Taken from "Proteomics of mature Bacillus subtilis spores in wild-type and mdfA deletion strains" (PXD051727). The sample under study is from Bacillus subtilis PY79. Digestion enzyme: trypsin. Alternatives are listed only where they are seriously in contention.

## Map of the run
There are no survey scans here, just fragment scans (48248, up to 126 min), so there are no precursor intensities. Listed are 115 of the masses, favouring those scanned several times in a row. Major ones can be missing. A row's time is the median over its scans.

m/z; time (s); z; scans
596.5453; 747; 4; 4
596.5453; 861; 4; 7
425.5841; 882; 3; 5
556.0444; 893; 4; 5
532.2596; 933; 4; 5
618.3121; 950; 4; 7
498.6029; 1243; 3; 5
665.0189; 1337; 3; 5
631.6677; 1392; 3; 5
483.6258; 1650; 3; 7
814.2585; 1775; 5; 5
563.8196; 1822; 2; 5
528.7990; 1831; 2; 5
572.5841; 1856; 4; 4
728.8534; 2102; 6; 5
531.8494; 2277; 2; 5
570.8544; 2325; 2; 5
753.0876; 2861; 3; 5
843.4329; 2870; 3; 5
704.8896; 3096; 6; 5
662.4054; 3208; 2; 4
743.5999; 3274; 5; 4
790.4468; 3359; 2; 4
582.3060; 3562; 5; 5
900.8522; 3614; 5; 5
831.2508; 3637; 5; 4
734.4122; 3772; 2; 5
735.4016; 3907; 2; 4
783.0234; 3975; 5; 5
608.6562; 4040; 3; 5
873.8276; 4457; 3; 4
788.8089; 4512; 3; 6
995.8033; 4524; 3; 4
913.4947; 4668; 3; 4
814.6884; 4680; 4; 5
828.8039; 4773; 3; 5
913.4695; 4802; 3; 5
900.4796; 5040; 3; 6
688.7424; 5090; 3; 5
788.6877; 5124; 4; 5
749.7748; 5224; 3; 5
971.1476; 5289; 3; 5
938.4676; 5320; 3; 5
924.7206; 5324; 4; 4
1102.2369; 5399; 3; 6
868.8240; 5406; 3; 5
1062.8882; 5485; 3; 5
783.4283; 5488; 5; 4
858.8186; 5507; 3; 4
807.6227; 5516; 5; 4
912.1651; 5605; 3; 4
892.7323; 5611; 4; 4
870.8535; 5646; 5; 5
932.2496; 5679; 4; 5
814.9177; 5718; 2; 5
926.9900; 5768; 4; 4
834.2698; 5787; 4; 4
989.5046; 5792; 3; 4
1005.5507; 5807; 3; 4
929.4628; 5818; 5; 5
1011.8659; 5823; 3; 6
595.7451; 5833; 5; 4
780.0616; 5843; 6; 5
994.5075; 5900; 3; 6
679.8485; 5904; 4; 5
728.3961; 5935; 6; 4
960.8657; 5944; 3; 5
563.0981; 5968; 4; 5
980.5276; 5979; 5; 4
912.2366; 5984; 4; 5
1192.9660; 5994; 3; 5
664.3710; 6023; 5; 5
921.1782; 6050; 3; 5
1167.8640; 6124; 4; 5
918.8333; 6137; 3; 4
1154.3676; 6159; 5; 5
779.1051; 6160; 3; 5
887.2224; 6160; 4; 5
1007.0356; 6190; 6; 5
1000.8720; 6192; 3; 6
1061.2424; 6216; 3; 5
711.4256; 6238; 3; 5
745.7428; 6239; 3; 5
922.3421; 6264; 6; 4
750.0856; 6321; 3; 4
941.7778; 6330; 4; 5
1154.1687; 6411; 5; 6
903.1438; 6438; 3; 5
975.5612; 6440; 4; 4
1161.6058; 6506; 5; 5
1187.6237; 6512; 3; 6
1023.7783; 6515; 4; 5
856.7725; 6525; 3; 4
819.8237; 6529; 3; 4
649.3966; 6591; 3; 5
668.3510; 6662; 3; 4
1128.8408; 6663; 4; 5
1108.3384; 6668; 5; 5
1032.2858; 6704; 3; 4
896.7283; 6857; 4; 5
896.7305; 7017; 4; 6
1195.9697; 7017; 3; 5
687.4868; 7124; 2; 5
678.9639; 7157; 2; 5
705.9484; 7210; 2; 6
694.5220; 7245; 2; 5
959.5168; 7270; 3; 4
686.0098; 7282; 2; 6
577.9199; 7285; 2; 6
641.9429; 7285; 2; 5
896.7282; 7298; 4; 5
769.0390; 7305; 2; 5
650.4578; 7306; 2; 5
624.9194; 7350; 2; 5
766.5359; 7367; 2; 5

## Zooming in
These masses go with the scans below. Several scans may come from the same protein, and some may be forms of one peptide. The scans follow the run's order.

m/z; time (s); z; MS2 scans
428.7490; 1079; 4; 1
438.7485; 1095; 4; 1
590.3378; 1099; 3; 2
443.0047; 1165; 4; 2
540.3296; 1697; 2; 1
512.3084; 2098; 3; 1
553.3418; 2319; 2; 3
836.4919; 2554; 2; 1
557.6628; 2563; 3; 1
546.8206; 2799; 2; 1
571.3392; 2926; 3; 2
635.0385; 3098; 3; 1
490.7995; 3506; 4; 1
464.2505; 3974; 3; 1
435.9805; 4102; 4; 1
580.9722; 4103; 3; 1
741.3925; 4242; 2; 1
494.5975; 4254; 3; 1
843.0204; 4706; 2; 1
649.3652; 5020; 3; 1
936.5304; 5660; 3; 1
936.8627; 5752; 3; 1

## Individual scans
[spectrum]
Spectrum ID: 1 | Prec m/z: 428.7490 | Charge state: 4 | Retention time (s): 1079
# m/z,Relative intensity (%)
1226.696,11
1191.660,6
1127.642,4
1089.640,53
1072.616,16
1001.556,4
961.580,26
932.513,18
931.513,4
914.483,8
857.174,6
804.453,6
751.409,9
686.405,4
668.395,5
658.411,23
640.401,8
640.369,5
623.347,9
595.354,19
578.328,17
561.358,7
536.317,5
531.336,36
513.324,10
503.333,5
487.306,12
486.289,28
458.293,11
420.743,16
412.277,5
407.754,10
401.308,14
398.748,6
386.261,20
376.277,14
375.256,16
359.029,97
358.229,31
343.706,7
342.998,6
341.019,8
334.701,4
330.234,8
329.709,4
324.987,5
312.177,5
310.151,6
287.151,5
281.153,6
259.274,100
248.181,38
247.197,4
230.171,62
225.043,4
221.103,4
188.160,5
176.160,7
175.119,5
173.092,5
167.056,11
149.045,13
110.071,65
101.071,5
Fragment annotation:
* 101.071 = Imm-Q
* 110.071 = Imm-H
* 230.171 = intact tag
* 312.177 = b3^2
* 329.709 = y4^2
* 330.234 = a1
* 358.229 = b1
* 376.277 = y1
* 458.293 = a2
* 486.289 = b2
* 487.306 = y2-NH3
* 561.358 = y3
* 595.354 = a3
* 623.347 = b3
* 640.401 = y4-H2O
* 658.411 = y4
* 751.409 = b4
* 961.580 = y6
* 1072.616 = y7-NH3
* 1089.640 = y7
* 1226.696 = y8
Possible sequences:
1. (tmt)-QQHQFRPGQK(tmt) 99%
Source protein: Uncharacterized protein YjzC (yjzC, O34585)

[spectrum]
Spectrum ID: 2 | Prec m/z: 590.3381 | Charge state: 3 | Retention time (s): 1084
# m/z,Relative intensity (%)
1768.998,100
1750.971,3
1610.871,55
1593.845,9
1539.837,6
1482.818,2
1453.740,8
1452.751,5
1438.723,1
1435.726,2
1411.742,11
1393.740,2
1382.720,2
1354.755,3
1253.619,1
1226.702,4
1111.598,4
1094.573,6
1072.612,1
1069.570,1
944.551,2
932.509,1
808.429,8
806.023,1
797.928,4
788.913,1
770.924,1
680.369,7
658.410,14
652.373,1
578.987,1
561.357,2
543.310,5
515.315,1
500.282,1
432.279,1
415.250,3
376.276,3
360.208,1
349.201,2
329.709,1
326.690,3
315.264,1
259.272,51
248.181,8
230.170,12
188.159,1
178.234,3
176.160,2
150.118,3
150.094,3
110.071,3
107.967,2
Compared with scan 1, this peptide measures about 57.03 Da heavier. Recurring here: scan 1's y1, y3, y4, y4^2 and y8. Moved by the same mass: that scan's b1 to 415.250 (b2 here), b2 to 543.310 (b3 here), b3 to 680.369 (b4 here), b4 to 808.429 (b5 here).
Fragment annotation:
* 110.071 = Imm-H
* 230.170 = intact tag
* 329.709 = y4^2
* 376.276 = y1
* 415.250 = b2
* 515.315 = a3
* 543.310 = b3
* 561.357 = y3
* 652.373 = a4
* 658.410 = y4
* 680.369 = b4
* 808.429 = b5
* 944.551 = y6-NH3
* 1072.612 = y7-NH3
* 1094.573 = b7-NH3
* 1111.598 = b7
* 1226.702 = y8
* 1354.755 = y9
* 1393.740 = b10
* 1482.818 = y10
* 1768.998 = p
Possible sequences:
1. (tmt)-GQQHQFRPGQK(tmt) 99%
Source protein: Uncharacterized protein YjzC (yjzC, O34585)

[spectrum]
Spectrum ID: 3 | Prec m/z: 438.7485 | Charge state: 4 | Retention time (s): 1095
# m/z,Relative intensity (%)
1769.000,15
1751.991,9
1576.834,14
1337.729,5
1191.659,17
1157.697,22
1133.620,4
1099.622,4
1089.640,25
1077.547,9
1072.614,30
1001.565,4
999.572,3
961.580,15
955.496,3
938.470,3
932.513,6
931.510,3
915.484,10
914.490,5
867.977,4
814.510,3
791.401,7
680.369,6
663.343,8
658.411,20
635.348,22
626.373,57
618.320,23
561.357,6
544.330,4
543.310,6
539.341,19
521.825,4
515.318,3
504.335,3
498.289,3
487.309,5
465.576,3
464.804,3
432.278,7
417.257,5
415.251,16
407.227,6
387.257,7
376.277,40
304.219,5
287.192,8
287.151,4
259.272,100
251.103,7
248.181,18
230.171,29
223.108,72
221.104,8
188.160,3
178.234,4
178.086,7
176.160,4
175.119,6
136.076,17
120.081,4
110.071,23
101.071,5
Against scan 2, this peptide measures about 17.03 Da lighter. Shared peaks include that scan's b2, b3, b4, y1, y3 and y4. Shifted by that mass: that scan's b5 to 791.401, y9 to 1337.729.
Fragment annotation:
* 101.071 = Imm-Q
* 110.071 = Imm-H
* 120.081 = Imm-F
* 230.171 = intact tag
* 287.192 = b1
* 376.277 = y1
* 387.257 = a2
* 415.251 = b2
* 487.309 = y2-NH3
* 504.335 = y2
* 515.318 = a3
* 543.310 = b3
* 544.330 = y3-NH3
* 561.357 = y3
* 658.411 = y4
* 663.343 = b4-NH3
* 680.369 = b4
* 791.401 = b5
* 814.510 = y5
* 938.470 = b6
* 961.580 = y6
* 1072.614 = y7
* 1077.547 = b7-NH3
* 1337.729 = y9
Possible sequences:
1. (tmt)-GQQHQ(-nh3)FRPGQK(tmt) 70%
Source protein: Uncharacterized protein YjzC (yjzC, O34585), if the peptide is right

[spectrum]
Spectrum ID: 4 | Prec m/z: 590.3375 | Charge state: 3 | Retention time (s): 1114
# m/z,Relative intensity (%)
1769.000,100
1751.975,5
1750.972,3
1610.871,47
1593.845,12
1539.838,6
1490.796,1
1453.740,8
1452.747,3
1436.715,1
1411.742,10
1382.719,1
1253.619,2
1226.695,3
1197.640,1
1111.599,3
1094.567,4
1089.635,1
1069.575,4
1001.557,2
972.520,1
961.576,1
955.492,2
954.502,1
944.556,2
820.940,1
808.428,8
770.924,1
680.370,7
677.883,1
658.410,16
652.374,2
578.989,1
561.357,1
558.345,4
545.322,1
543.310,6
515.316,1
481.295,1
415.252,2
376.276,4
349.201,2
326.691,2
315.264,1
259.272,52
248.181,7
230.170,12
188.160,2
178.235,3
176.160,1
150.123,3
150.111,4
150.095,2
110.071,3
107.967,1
Same precursor as scan 2. Shared peaks include scan 2's b3, b4, b5, b7, y1, y3, y4 and y8.
Fragment annotation:
* 110.071 = Imm-H
* 230.170 = intact tag
* 376.276 = y1
* 415.252 = b2
* 481.295 = y6^2
* 515.316 = a3
* 543.310 = b3
* 545.322 = y7^2
* 561.357 = y3
* 652.374 = a4
* 658.410 = y4
* 677.883 = y9^2
* 680.370 = b4
* 808.428 = b5
* 944.556 = y6-NH3
* 955.492 = b6
* 961.576 = y6
* 1089.635 = y7
* 1094.567 = b7-NH3
* 1111.599 = b7
* 1226.695 = y8
* 1769.000 = p
Possible sequences:
1. (tmt)-GQQHQFRPGQK(tmt) 99%
Source protein: Uncharacterized protein YjzC (yjzC, O34585)

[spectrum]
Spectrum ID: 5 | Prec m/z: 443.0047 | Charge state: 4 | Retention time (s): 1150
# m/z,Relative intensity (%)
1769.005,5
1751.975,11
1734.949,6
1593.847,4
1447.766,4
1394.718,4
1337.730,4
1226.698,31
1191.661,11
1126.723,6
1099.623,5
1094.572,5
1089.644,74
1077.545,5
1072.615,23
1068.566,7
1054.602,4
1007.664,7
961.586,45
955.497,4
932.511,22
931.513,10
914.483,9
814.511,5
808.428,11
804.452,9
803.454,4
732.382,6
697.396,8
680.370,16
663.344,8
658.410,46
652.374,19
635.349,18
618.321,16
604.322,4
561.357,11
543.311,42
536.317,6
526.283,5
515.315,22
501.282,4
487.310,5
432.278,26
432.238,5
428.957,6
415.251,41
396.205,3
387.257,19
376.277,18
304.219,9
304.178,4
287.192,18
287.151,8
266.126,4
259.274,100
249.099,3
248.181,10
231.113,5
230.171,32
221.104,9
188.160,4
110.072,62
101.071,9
Same neutral mass as scan 4, in a different charge state. Shared peaks include that scan's b5, b6, y1, y3, y4, y6, y7 and y8.
Fragment annotation:
* 101.071 = Imm-Q
* 110.072 = Imm-H
* 230.171 = intact tag
* 266.126 = QH internal
* 287.192 = b1
* 304.178 = FR internal
* 376.277 = y1
* 387.257 = a2
* 396.205 = b5-NH3^2
* 415.251 = b2
* 432.238 = QFR internal
* 487.310 = y2-NH3
* 515.315 = a3
* 526.283 = b3-NH3
* 543.311 = b3
* 561.357 = y3
* 652.374 = a4
* 658.410 = y4
* 663.344 = b4-NH3
* 680.370 = b4
* 808.428 = b5
* 814.511 = y5
* 955.497 = b6
* 961.586 = y6
* 1072.615 = y7-NH3
* 1089.644 = y7
* 1094.572 = b7-NH3
* 1226.698 = y8
* 1337.730 = y9-NH3
* 1769.005 = p
Possible sequences:
1. (tmt)-GQQHQFRPGQK(tmt) 99%
Source protein: Uncharacterized protein YjzC (yjzC, O34585)

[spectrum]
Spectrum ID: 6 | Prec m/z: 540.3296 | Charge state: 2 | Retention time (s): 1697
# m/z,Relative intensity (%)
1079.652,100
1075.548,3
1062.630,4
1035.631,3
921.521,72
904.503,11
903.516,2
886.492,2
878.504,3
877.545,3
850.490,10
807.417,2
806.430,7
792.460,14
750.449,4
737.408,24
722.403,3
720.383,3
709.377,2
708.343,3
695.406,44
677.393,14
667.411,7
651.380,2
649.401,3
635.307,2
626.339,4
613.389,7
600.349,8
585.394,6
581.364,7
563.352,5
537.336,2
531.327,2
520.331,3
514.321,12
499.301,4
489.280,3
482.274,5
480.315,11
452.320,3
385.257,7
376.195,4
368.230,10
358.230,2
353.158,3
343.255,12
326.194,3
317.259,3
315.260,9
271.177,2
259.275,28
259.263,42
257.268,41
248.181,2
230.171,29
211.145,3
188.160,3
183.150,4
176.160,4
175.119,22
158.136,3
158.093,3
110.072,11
Fragment annotation:
* 110.072 = Imm-H
* 158.093 = y1-NH3
* 175.119 = y1
* 230.171 = intact tag
* 271.177 = y2-NH3
* 315.260 = a1
* 343.255 = b1
* 353.158 = HTN internal
* 368.230 = y3-NH3
* 385.257 = y3
* 452.320 = a2
* 480.315 = b2
* 482.274 = y4-NH3
* 499.301 = y4
* 531.327 = p-H2O^2
* 563.352 = b3-H2O
* 581.364 = b3
* 600.349 = y5
* 667.411 = a4
* 677.393 = b4-H2O
* 695.406 = b4
* 720.383 = y6-NH3
* 737.408 = y6
* 792.460 = b5
* 1079.652 = p
Possible sequences:
1. (tmt)-LHTNPLR 99%
Source protein: Histidine--tRNA ligase (hisS, O32039)

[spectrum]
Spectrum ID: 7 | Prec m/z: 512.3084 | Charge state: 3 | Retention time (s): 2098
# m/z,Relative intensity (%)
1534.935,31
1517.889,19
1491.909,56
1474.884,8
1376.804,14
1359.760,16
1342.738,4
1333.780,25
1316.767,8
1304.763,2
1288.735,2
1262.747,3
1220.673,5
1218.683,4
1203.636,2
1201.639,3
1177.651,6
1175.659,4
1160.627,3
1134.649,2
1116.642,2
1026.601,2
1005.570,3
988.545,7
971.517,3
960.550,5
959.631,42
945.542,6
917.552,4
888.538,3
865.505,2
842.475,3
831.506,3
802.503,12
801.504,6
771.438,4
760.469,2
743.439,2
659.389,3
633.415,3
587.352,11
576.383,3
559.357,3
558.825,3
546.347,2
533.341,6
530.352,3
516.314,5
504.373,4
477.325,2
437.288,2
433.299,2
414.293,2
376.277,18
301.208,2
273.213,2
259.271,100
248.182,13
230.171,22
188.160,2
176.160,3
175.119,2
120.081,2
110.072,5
Fragment annotation:
* 230.171 = intact tag
* 376.277 = y1
* 477.325 = y2
* 530.352 = b3
* 659.389 = b4
* 988.545 = y7-NH3
* 1005.570 = y7
* 1160.627 = y9-NH3
* 1177.651 = y9
Possible sequences:
1. K(tmt)TAENTAITK(tmt) 20%
2. (tmt)-KTAENTAITK(tmt) 10%
Source protein: MFS transporter (yfnC, A0AAQ3IFW0), if the peptide is right

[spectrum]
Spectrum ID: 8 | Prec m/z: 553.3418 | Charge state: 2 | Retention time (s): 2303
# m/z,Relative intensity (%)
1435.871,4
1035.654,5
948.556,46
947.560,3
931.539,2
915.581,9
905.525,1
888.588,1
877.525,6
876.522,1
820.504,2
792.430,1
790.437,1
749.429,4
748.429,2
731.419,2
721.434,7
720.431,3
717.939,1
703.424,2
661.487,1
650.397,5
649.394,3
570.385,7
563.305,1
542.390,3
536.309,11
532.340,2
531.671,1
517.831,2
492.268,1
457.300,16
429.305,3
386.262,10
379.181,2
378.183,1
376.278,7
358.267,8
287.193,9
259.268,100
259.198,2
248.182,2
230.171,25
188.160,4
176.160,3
Fragment annotation: none made
Possible sequences: no confident match

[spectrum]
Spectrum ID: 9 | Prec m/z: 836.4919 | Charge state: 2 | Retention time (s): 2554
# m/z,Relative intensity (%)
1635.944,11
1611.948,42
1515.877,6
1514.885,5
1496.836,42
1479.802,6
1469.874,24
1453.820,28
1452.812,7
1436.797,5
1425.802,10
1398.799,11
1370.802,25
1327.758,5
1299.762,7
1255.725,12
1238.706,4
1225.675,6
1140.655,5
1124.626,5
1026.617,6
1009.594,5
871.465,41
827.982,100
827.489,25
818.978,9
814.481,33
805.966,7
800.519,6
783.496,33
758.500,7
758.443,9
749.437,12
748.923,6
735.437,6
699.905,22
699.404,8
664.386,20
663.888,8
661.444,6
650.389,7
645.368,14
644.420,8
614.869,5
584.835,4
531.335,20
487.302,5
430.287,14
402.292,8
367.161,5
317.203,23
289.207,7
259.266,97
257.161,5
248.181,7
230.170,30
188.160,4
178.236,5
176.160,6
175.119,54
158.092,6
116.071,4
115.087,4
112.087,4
Fragment annotation:
* 112.087 = Imm-R-NH3
* 158.092 = y1-NH3
* 175.119 = y1
* 230.170 = intact tag
* 257.161 = y2-NH3
* 289.207 = a1
* 317.203 = b1
* 402.292 = a2
* 430.287 = b2
* 487.302 = y5
* 531.335 = b3
* 644.420 = b4
* 645.368 = y7
* 663.888 = b11^2
* 664.386 = b11^2 iso1
* 699.404 = b12^2
* 699.905 = b12^2 iso1
* 783.496 = b5-NH3
* 800.519 = b5
* 827.489 = p-NH3^2
* 871.465 = y9
* 1009.594 = b7-NH3
* 1026.617 = b7
* 1140.655 = y11
* 1238.706 = b10-NH3
* 1255.725 = b10
Possible sequences:
1. (tmt)-SLTLRPEGTAAAVR selected as M+1 99%
Source protein: Histidine--tRNA ligase (hisS, O32039)

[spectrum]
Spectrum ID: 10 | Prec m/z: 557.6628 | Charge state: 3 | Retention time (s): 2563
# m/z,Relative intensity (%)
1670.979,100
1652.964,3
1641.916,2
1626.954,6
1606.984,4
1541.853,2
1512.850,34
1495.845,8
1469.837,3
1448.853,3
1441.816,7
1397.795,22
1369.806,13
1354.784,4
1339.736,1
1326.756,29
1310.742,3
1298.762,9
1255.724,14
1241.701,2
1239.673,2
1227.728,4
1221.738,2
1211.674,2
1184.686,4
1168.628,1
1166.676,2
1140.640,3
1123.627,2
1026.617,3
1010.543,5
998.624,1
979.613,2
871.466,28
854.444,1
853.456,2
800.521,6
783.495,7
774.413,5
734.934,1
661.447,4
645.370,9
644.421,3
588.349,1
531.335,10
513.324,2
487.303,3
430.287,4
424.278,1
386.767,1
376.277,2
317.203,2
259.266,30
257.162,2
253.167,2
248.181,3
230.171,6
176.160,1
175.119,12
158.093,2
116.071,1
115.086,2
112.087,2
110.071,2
Fragment annotation:
* 112.087 = Imm-R-NH3
* 158.093 = y1-NH3
* 175.119 = y1
* 230.171 = intact tag
* 257.162 = y2-NH3
* 317.203 = b1
* 430.287 = b2
* 487.303 = y5
* 513.324 = b3-H2O
* 531.335 = b3
* 588.349 = y6
* 644.421 = b4
* 645.370 = y7
* 774.413 = y8
* 783.495 = b5-NH3
* 800.521 = b5
* 853.456 = y9-H2O
* 854.444 = y9-NH3
* 871.466 = y9
* 998.624 = a7
* 1010.543 = y10-NH3
* 1026.617 = b7
* 1123.627 = y11-NH3
* 1166.676 = b9-H2O
* 1184.686 = b9
* 1227.728 = a10
* 1241.701 = y12
* 1255.724 = b10
* 1298.762 = a11
* 1326.756 = b11
* 1354.784 = y13
* 1369.806 = a12
* 1397.795 = b12
* 1670.979 = p
Possible sequences:
1. (tmt)-SLTLRPEGTAAAVR 99%
Source protein: Histidine--tRNA ligase (hisS, O32039)

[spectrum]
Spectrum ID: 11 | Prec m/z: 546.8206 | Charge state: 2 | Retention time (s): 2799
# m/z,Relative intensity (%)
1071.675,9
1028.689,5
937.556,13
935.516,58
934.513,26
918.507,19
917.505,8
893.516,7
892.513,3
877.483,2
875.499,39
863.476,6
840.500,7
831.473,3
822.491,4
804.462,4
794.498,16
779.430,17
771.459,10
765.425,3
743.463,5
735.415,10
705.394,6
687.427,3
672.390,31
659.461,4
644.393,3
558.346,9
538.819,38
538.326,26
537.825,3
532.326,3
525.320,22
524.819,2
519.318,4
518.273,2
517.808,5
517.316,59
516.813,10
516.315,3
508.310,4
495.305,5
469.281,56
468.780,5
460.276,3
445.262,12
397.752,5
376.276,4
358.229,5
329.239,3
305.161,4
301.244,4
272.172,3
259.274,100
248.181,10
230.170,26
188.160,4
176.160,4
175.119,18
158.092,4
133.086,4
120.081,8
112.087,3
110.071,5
Fragment annotation:
* 112.087 = Imm-R-NH3
* 120.081 = Imm-F
* 158.092 = y1-NH3
* 175.119 = y1
* 230.170 = intact tag
* 305.161 = y2-NH3
* 358.229 = b1
* 445.262 = b2
* 518.273 = y4-NH3
* 558.346 = b3
* 644.393 = a4
* 672.390 = b4
* 735.415 = y6
* 743.463 = a5
* 771.459 = b5
Possible sequences:
1. (tmt)-QSLNVFR 99%
Source protein: Tryptophan synthase beta chain (trpB, P07600)

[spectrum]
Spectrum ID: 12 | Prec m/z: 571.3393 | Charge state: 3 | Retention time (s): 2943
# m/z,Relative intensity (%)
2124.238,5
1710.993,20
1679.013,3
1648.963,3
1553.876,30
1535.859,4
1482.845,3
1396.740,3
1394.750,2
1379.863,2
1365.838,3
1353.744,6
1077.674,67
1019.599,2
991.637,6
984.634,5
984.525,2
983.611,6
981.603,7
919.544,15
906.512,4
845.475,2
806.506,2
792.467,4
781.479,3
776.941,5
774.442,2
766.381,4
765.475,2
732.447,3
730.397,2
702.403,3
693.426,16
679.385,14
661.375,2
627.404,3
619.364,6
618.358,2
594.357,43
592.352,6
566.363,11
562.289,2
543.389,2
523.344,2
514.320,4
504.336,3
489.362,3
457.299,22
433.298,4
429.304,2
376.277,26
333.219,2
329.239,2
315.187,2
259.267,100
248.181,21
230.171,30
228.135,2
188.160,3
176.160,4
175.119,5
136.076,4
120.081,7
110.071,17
Fragment annotation:
* 110.071 = Imm-H
* 230.171 = intact tag
* 329.239 = b1
* 376.277 = y1
* 429.304 = a2
* 457.299 = b2
* 566.363 = a3
* 592.352 = y3
* 594.357 = b3
* 619.364 = y9-H2O^2
* 661.375 = y4-H2O
* 679.385 = y4
* 693.426 = b4
* 792.467 = y5
* 806.506 = b5
* 906.512 = y6
* 1019.599 = y7
Possible sequences:
1. (tmt)-VQHVINISTDK(tmt) 99%
Source protein: Nucleoside-diphosphate sugar epimerase/dehydratase (QL281_01205, A0AAQ3IJP7)

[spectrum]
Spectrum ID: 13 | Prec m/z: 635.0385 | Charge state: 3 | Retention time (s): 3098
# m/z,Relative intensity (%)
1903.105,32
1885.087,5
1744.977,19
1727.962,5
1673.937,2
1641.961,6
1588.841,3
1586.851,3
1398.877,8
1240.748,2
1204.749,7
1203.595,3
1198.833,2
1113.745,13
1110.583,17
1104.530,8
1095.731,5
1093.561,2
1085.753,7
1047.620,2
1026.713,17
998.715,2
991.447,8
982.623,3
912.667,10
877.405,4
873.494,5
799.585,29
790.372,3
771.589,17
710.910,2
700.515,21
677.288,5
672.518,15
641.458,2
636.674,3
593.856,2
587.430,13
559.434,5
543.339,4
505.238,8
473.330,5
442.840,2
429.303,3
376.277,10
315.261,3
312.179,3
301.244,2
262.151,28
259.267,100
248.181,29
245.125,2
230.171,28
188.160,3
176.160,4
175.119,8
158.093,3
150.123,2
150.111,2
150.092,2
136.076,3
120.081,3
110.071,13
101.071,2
Fragment annotation:
* 101.071 = Imm-Q
* 158.093 = y1-NH3
* 175.119 = y1
* 230.171 = intact tag
* 245.125 = y2-NH3
* 262.151 = y2
* 505.238 = y4
* 559.434 = a1
* 587.430 = b1
* 672.518 = a2
* 677.288 = y6
* 700.515 = b2
* 771.589 = a3
* 790.372 = y7
* 799.585 = b3
* 877.405 = y8
* 912.667 = b4
* 991.447 = y9
* 998.715 = a5
* 1026.713 = b5
* 1085.753 = a6
* 1095.731 = b6-H2O
* 1104.530 = y10
* 1113.745 = b6
* 1203.595 = y11
* 1398.877 = b9
* 1641.961 = b11
* 1903.105 = p
Possible sequences:
1. (tmt)-K(tmt)LVINSLGDQDSR 99%
Source protein: Histidine--tRNA ligase (hisS, O32039)

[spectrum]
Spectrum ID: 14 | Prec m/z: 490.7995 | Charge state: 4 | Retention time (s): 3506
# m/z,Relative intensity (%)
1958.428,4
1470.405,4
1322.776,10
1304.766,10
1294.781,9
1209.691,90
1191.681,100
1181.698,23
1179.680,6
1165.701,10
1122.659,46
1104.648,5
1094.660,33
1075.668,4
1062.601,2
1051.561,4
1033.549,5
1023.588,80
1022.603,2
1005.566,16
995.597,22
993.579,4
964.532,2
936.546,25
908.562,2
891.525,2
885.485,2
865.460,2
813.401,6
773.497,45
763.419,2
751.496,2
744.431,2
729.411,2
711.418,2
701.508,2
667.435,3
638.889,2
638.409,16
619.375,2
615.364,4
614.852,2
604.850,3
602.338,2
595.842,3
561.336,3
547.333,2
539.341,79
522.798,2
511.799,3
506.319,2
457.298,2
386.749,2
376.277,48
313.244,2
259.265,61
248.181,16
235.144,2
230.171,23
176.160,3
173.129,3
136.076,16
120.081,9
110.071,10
Fragment annotation:
* 136.076 = Imm-Y
* 230.171 = intact tag
* 376.277 = y1
* 539.341 = y2
* 638.409 = y3
* 751.496 = y4
* 773.497 = b3
* 995.597 = a5
* 1023.588 = b5
* 1094.660 = a6
* 1104.648 = b6-H2O
* 1122.659 = b6
* 1181.698 = a7
* 1191.681 = b7-H2O
* 1209.691 = b7
* 1294.781 = a8
* 1304.766 = b8-H2O
* 1322.776 = b8
Possible sequences:
1. (tmt)-AK(tmt)DYSVSLVYK(tmt) 99%
Source protein: Histidine--tRNA ligase (hisS, O32039)

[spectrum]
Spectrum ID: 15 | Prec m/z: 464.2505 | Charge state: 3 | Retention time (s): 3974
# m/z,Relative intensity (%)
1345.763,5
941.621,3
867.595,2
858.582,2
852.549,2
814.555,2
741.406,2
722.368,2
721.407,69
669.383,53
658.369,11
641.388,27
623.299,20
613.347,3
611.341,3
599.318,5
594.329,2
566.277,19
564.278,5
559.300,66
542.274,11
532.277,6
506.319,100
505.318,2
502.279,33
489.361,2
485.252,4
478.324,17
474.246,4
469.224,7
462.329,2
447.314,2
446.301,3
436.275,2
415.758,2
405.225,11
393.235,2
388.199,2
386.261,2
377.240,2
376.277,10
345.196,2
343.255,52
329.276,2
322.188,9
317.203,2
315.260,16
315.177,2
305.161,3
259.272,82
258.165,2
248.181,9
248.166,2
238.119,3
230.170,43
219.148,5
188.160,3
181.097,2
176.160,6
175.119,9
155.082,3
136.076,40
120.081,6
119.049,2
Fragment annotation:
* 120.081 = Imm-F
* 136.076 = Imm-Y
* 155.082 = GP internal
* 175.119 = y1
* 230.170 = intact tag
* 305.161 = y2-NH3
* 315.260 = a1
* 322.188 = y2
* 343.255 = b1
* 405.225 = y3-CH4SO
* 469.224 = y3
* 478.324 = a2
* 502.279 = y4-CH4SO
* 506.319 = b2
* 559.300 = y5-CH4SO
* 566.277 = y4
* 623.299 = y5
* 641.388 = a3
* 658.369 = y6-CH4SO
* 669.383 = b3
* 722.368 = y6
Possible sequences:
1. (tmt)-LYYVGPM(ox)FR 99%
Source protein: Histidine--tRNA ligase (hisS, O32039)

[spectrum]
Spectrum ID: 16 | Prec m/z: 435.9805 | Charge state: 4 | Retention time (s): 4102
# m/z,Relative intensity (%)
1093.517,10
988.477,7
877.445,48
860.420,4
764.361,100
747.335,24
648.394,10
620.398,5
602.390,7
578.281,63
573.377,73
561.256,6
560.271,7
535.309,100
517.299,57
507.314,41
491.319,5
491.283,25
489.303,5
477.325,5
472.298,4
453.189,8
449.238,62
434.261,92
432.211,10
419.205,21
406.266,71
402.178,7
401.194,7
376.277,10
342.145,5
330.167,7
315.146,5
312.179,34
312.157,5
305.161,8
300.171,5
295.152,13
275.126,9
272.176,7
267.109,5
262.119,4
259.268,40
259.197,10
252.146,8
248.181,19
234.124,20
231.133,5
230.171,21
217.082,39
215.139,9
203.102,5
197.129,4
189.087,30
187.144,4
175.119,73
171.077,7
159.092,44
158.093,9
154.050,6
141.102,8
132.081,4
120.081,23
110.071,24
Fragment annotation:
* 110.071 = Imm-H
* 120.081 = Imm-F
* 158.093 = y1-NH3
* 159.092 = Imm-W
* 175.119 = y1
* 187.144 = TL-CO internal
* 189.087 = SE-CO internal
* 197.129 = TL-H2O internal
* 215.139 = TL internal
* 217.082 = SE internal
* 230.171 = intact tag
* 259.197 = a1
* 267.109 = EH internal
* 272.176 = LW-CO internal
* 275.126 = HH internal
* 295.152 = y2-NH3
* 300.171 = LW internal
* 312.157 = LSE-H2O internal
* 312.179 = y2
* 330.167 = LSE internal
* 406.266 = a2
* 432.211 = y3-NH3
* 434.261 = b2
* 449.238 = y3
* 453.189 = WEH internal
* 507.314 = a3
* 517.299 = b3-H2O
* 535.309 = b3
* 560.271 = y4-H2O
* 561.256 = y4-NH3
* 578.281 = y4
* 620.398 = a4
* 648.394 = b4
* 747.335 = y5-NH3
* 764.361 = y5
* 860.420 = y6-NH3
* 877.445 = y6
* 988.477 = y7-H2O
* 1093.517 = y8
Possible sequences:
1. (tmt)-GFTLSELWEHHR 99%
Source protein: Mannose-6-phosphate isomerase ManA (manA, O31646)

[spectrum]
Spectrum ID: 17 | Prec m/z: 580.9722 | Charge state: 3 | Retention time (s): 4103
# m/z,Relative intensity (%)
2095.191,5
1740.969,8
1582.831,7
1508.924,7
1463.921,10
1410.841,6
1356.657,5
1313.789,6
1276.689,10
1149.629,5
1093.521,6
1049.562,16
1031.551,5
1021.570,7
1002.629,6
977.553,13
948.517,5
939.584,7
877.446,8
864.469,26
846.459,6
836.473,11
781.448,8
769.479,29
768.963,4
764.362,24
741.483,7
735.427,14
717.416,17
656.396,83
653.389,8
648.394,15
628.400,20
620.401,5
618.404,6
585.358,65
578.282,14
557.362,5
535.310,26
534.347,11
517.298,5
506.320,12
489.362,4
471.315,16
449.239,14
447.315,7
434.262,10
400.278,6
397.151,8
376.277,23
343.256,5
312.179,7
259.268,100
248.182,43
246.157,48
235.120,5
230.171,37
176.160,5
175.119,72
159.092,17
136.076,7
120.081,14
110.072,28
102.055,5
The same neutral mass as scan 16, at another charge and at about the same time. Recurring here: scan 16's b4, y1, y2, y3, y4, y5, y6 and y8.
Fragment annotation:
* 102.055 = Imm-E
* 110.072 = Imm-H
* 120.081 = Imm-F
* 159.092 = Imm-W
* 175.119 = y1
* 230.171 = intact tag
* 312.179 = y2
* 434.262 = b2
* 449.239 = y3
* 517.298 = b3-H2O
* 535.310 = b3
* 578.282 = y4
* 620.401 = a4
* 648.394 = b4
* 717.416 = b5-H2O
* 735.427 = b5
* 764.362 = y5
* 836.473 = a6
* 846.459 = b6-H2O
* 864.469 = b6
* 877.446 = y6
* 977.553 = b7
* 1093.521 = y8
Possible sequences:
1. (tmt)-GFTLSELWEHHR 99%
Source protein: Mannose-6-phosphate isomerase ManA (manA, O31646)

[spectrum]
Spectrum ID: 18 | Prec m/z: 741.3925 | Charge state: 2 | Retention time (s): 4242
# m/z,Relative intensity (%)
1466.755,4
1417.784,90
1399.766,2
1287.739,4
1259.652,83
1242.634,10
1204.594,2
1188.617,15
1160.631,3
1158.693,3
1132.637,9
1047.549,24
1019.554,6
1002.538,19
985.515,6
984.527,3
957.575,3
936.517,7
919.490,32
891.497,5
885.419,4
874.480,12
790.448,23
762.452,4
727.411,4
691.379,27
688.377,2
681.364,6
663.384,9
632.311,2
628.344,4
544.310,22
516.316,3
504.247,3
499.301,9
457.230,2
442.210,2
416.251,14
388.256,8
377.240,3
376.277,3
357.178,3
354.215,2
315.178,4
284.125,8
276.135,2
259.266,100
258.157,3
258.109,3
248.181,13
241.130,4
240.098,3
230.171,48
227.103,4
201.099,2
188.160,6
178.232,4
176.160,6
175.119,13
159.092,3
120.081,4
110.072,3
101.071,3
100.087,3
Fragment annotation:
* 101.071 = Imm-Q
* 120.081 = Imm-F
* 159.092 = Imm-W
* 175.119 = y1
* 230.171 = intact tag
* 258.157 = y2-CH4SO
* 357.178 = VEQ internal
* 388.256 = a1
* 416.251 = b1
* 499.301 = y4-CH4SO
* 504.247 = QFVE internal
* 516.316 = a2
* 544.310 = b2
* 628.344 = y5-CH4SO
* 663.384 = a3
* 691.379 = b3
* 727.411 = y6-CH4SO
* 762.452 = a4
* 790.448 = b4
* 874.480 = y7-CH4SO
* 891.497 = a5
* 919.490 = b5
* 1002.538 = y8-CH4SO
* 1019.554 = a6
* 1047.549 = b6
* 1132.637 = a7
* 1160.631 = b7
Possible sequences:
1. (tmt)-WQFVEQIM(ox)R 99%
Source protein: Histidine--tRNA ligase (hisS, O32039)

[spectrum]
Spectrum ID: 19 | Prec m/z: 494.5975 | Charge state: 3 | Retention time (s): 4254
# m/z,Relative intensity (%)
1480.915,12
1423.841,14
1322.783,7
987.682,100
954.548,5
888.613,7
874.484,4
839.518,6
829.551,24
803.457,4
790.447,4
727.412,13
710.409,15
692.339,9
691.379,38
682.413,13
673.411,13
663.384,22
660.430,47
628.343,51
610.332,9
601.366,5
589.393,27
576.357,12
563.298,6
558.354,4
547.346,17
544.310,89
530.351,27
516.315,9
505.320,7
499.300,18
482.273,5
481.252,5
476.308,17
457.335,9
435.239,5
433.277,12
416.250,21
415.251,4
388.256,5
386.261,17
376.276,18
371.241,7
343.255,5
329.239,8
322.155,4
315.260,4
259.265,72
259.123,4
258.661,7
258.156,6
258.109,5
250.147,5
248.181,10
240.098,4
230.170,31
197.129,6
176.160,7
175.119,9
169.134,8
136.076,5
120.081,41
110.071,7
Same neutral mass as scan 18, at another charge and at about the same time. Shared peaks include that scan's b1, b2, b3, b4 and y1.
Fragment annotation:
* 120.081 = Imm-F
* 175.119 = y1
* 230.170 = intact tag
* 258.156 = y2-CH4SO
* 322.155 = y2
* 371.241 = y3-CH4SO
* 388.256 = a1
* 416.250 = b1
* 435.239 = y3
* 499.300 = y4-CH4SO
* 516.315 = a2
* 544.310 = b2
* 563.298 = y4
* 628.343 = y5-CH4SO
* 663.384 = a3
* 691.379 = b3
* 692.339 = y5
* 727.412 = y6-CH4SO
* 790.447 = b4
* 874.484 = y7-CH4SO
Possible sequences:
1. (tmt)-WQFVEQIM(ox)R 99%
Source protein: Histidine--tRNA ligase (hisS, O32039)
Apparently also in the isolation window: (tmt)-LFGYVPAEK(tmt), 3+, precursor 494.63. Ions: y1 376.276, y2 505.320, b3 547.346, y3 576.357, y4 673.411, b4 710.409

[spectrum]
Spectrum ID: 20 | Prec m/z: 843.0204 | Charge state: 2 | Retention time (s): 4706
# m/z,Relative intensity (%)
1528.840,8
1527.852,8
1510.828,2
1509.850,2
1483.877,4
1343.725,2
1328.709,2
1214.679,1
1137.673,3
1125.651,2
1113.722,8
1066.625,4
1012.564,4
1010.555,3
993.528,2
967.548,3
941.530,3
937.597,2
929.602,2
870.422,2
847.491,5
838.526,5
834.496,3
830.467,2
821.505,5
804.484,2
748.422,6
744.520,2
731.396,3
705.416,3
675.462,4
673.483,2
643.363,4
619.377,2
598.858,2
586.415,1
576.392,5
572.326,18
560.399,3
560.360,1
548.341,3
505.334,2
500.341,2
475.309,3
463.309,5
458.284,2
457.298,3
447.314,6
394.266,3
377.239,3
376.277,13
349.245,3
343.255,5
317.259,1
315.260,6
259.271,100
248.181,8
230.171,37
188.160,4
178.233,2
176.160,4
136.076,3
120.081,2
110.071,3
Fragment annotation:
* 230.171 = intact tag
* 315.260 = a1
* 343.255 = b1
* 376.277 = y1
* 447.314 = y2
* 457.298 = b2
* 560.399 = y3
* 572.326 = b3
* 643.363 = b4
* 673.483 = y4
* 744.520 = y5
* 929.602 = y7
* 941.530 = b7
* 1012.564 = b8
* 1113.722 = y9
* 1125.651 = b9
Possible sequences:
1. (tmt)-INN(deam)ALGQALLAK(tmt) 75%
2. (tmt)-IN(deam)NALGQALLAK(tmt) 20%
Source protein: Tryptophan synthase beta chain (trpB, P07600)

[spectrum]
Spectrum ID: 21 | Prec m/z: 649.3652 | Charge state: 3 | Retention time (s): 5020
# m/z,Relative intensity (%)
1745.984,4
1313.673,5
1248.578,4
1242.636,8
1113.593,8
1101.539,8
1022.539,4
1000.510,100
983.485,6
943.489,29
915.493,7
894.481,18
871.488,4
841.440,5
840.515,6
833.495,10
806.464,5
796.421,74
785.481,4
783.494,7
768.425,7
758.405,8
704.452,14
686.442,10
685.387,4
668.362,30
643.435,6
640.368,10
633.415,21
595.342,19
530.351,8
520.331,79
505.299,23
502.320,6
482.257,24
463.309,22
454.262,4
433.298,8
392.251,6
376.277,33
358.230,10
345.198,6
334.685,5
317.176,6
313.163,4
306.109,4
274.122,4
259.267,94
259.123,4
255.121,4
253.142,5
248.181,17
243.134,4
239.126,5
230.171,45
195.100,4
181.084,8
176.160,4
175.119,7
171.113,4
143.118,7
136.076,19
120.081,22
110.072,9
Fragment annotation:
* 120.081 = Imm-F
* 136.076 = Imm-Y
* 143.118 = GI-CO internal
* 171.113 = GI internal
* 230.171 = intact tag
* 243.134 = IE internal
* 358.230 = b1
* 376.277 = y1
* 463.309 = y2
* 502.320 = y3-H2O
* 505.299 = b2
* 520.331 = y3
* 633.415 = y4
* 640.368 = a3
* 668.362 = b3
* 686.442 = y5-H2O
* 704.452 = y5
* 768.425 = a4
* 796.421 = b4
* 833.495 = y6
* 915.493 = a5
* 943.489 = b5
* 983.485 = b6-NH3
* 1000.510 = b6
* 1113.593 = b7
* 1242.636 = b8
* 1313.673 = b9
Possible sequences:
1. (tmt)-QFYQFGIEAIGSK(tmt) 99%
Source protein: Histidine--tRNA ligase (hisS, O32039)

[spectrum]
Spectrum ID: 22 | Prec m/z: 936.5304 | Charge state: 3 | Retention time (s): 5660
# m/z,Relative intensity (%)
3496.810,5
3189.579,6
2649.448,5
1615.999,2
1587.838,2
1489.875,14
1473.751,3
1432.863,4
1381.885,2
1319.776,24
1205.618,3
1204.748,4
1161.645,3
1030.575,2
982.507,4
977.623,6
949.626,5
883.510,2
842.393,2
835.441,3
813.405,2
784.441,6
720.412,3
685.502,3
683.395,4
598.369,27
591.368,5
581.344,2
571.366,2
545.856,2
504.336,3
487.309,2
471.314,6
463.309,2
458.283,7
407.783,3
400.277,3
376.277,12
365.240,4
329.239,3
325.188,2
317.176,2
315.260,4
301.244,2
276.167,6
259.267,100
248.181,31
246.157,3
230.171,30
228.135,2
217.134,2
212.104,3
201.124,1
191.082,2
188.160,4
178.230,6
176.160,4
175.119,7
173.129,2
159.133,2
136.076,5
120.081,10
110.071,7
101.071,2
Fragment annotation:
* 101.071 = Imm-Q
* 136.076 = Imm-Y
* 175.119 = y1
* 230.171 = intact tag
* 301.244 = a1
* 325.188 = PNL internal
* 329.239 = b1
* 407.783 = b3^2
* 545.856 = b5^2
* 581.344 = y5-NH3
* 598.369 = y5
* 949.626 = a4
* 977.623 = b4
* 1204.748 = b6
* 1205.618 = y10
* 1319.776 = b7
* 1432.863 = b8
* 1489.875 = b9
Possible sequences:
1. (tmt)-VK(tmt)QYLNDLGISYEIDPNLVR 99%
Source protein: Histidine--tRNA ligase (hisS, O32039)

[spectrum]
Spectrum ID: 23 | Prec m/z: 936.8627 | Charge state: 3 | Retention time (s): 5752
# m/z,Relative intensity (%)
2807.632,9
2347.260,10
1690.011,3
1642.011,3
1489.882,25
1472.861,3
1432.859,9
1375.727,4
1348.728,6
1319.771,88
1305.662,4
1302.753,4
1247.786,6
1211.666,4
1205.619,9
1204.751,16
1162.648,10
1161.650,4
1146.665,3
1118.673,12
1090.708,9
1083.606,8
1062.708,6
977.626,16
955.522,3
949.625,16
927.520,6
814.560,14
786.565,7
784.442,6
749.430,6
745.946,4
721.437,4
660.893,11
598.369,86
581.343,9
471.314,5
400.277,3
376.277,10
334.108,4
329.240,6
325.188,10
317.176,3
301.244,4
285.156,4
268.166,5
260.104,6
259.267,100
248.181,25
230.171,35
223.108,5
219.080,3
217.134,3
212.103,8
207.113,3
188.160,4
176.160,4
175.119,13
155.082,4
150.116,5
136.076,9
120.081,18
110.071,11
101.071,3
Fragment annotation:
* 101.071 = Imm-Q
* 136.076 = Imm-Y
* 175.119 = y1
* 212.103 = PN internal
* 230.171 = intact tag
* 301.244 = a1
* 325.188 = PNL internal
* 329.240 = b1
* 581.343 = y5-NH3
* 598.369 = y5
* 786.565 = a3
* 814.560 = b3
* 949.625 = a4
* 955.522 = y8
* 977.626 = b4
* 1062.708 = a5
* 1090.708 = b5
* 1204.751 = b6
* 1205.619 = y10
* 1302.753 = b7-NH3
* 1319.771 = b7
* 1375.727 = y12
* 1432.859 = b8
* 1472.861 = b9-NH3
* 1489.882 = b9
* 1690.011 = b11
Possible sequences:
1. (tmt)-VK(tmt)QYLNDLGISYEIDPNLVR selected as M+1 99%
Source protein: Histidine--tRNA ligase (hisS, O32039)

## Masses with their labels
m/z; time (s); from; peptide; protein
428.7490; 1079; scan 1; (tmt)-QQHQFRPGQK(tmt); yjzC
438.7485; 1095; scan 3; (tmt)-GQQHQ(-nh3)FRPGQK(tmt) (uncertain); yjzC, if the peptide is right
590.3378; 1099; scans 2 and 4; (tmt)-GQQHQFRPGQK(tmt); yjzC
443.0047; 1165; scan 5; (tmt)-GQQHQFRPGQK(tmt); yjzC
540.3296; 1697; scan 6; (tmt)-LHTNPLR; hisS
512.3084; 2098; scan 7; K(tmt)TAENTAITK(tmt) (only a guess); yfnC, if the peptide is right
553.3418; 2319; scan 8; unlabelled; -
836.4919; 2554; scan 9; (tmt)-SLTLRPEGTAAAVR selected as M+1; hisS
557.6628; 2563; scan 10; (tmt)-SLTLRPEGTAAAVR; hisS
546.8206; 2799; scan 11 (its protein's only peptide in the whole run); (tmt)-QSLNVFR; trpB (rests on one peptide)
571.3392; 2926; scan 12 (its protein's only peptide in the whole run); (tmt)-VQHVINISTDK(tmt); Nucleoside-diphosphate sugar epimerase/dehydratase (A0AAQ3IJP7) (rests on one peptide)
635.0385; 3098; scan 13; (tmt)-K(tmt)LVINSLGDQDSR; hisS
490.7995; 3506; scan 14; (tmt)-AK(tmt)DYSVSLVYK(tmt); hisS
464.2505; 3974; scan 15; (tmt)-LYYVGPM(ox)FR; hisS
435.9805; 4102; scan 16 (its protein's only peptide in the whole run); (tmt)-GFTLSELWEHHR; manA (rests on one peptide)
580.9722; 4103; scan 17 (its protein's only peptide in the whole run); (tmt)-GFTLSELWEHHR; manA (rests on one peptide)
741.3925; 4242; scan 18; (tmt)-WQFVEQIM(ox)R; hisS
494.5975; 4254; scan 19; (tmt)-WQFVEQIM(ox)R; hisS
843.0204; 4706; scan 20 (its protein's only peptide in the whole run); (tmt)-INN(deam)ALGQALLAK(tmt) (site uncertain); trpB (rests on one peptide)
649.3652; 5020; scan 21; (tmt)-QFYQFGIEAIGSK(tmt); hisS
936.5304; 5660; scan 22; (tmt)-VK(tmt)QYLNDLGISYEIDPNLVR; hisS
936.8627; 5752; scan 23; (tmt)-VK(tmt)QYLNDLGISYEIDPNLVR selected as M+1; hisS

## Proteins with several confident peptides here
- Scans 1, 2, 4 and 5: 2 peptides of Uncharacterized protein YjzC (yjzC, O34585). These scans cover residues 2-12 of its 59 residues. Scan 3 may belong here too.
- Scans 6, 9, 10, 13, 14, 15, 18, 19, 21, 22 and 23: 8 peptides of Histidine--tRNA ligase (hisS, O32039). These scans cover residues 20-28, 75-88, 105-113, 124-136, 161-173, 199-205, 239-258 and 341-351 of its 424 residues.
- Scans 11 and 20: 2 peptides of Tryptophan synthase beta chain (trpB, P07600). These scans cover residues 91-102 and 145-151 of its 400 residues.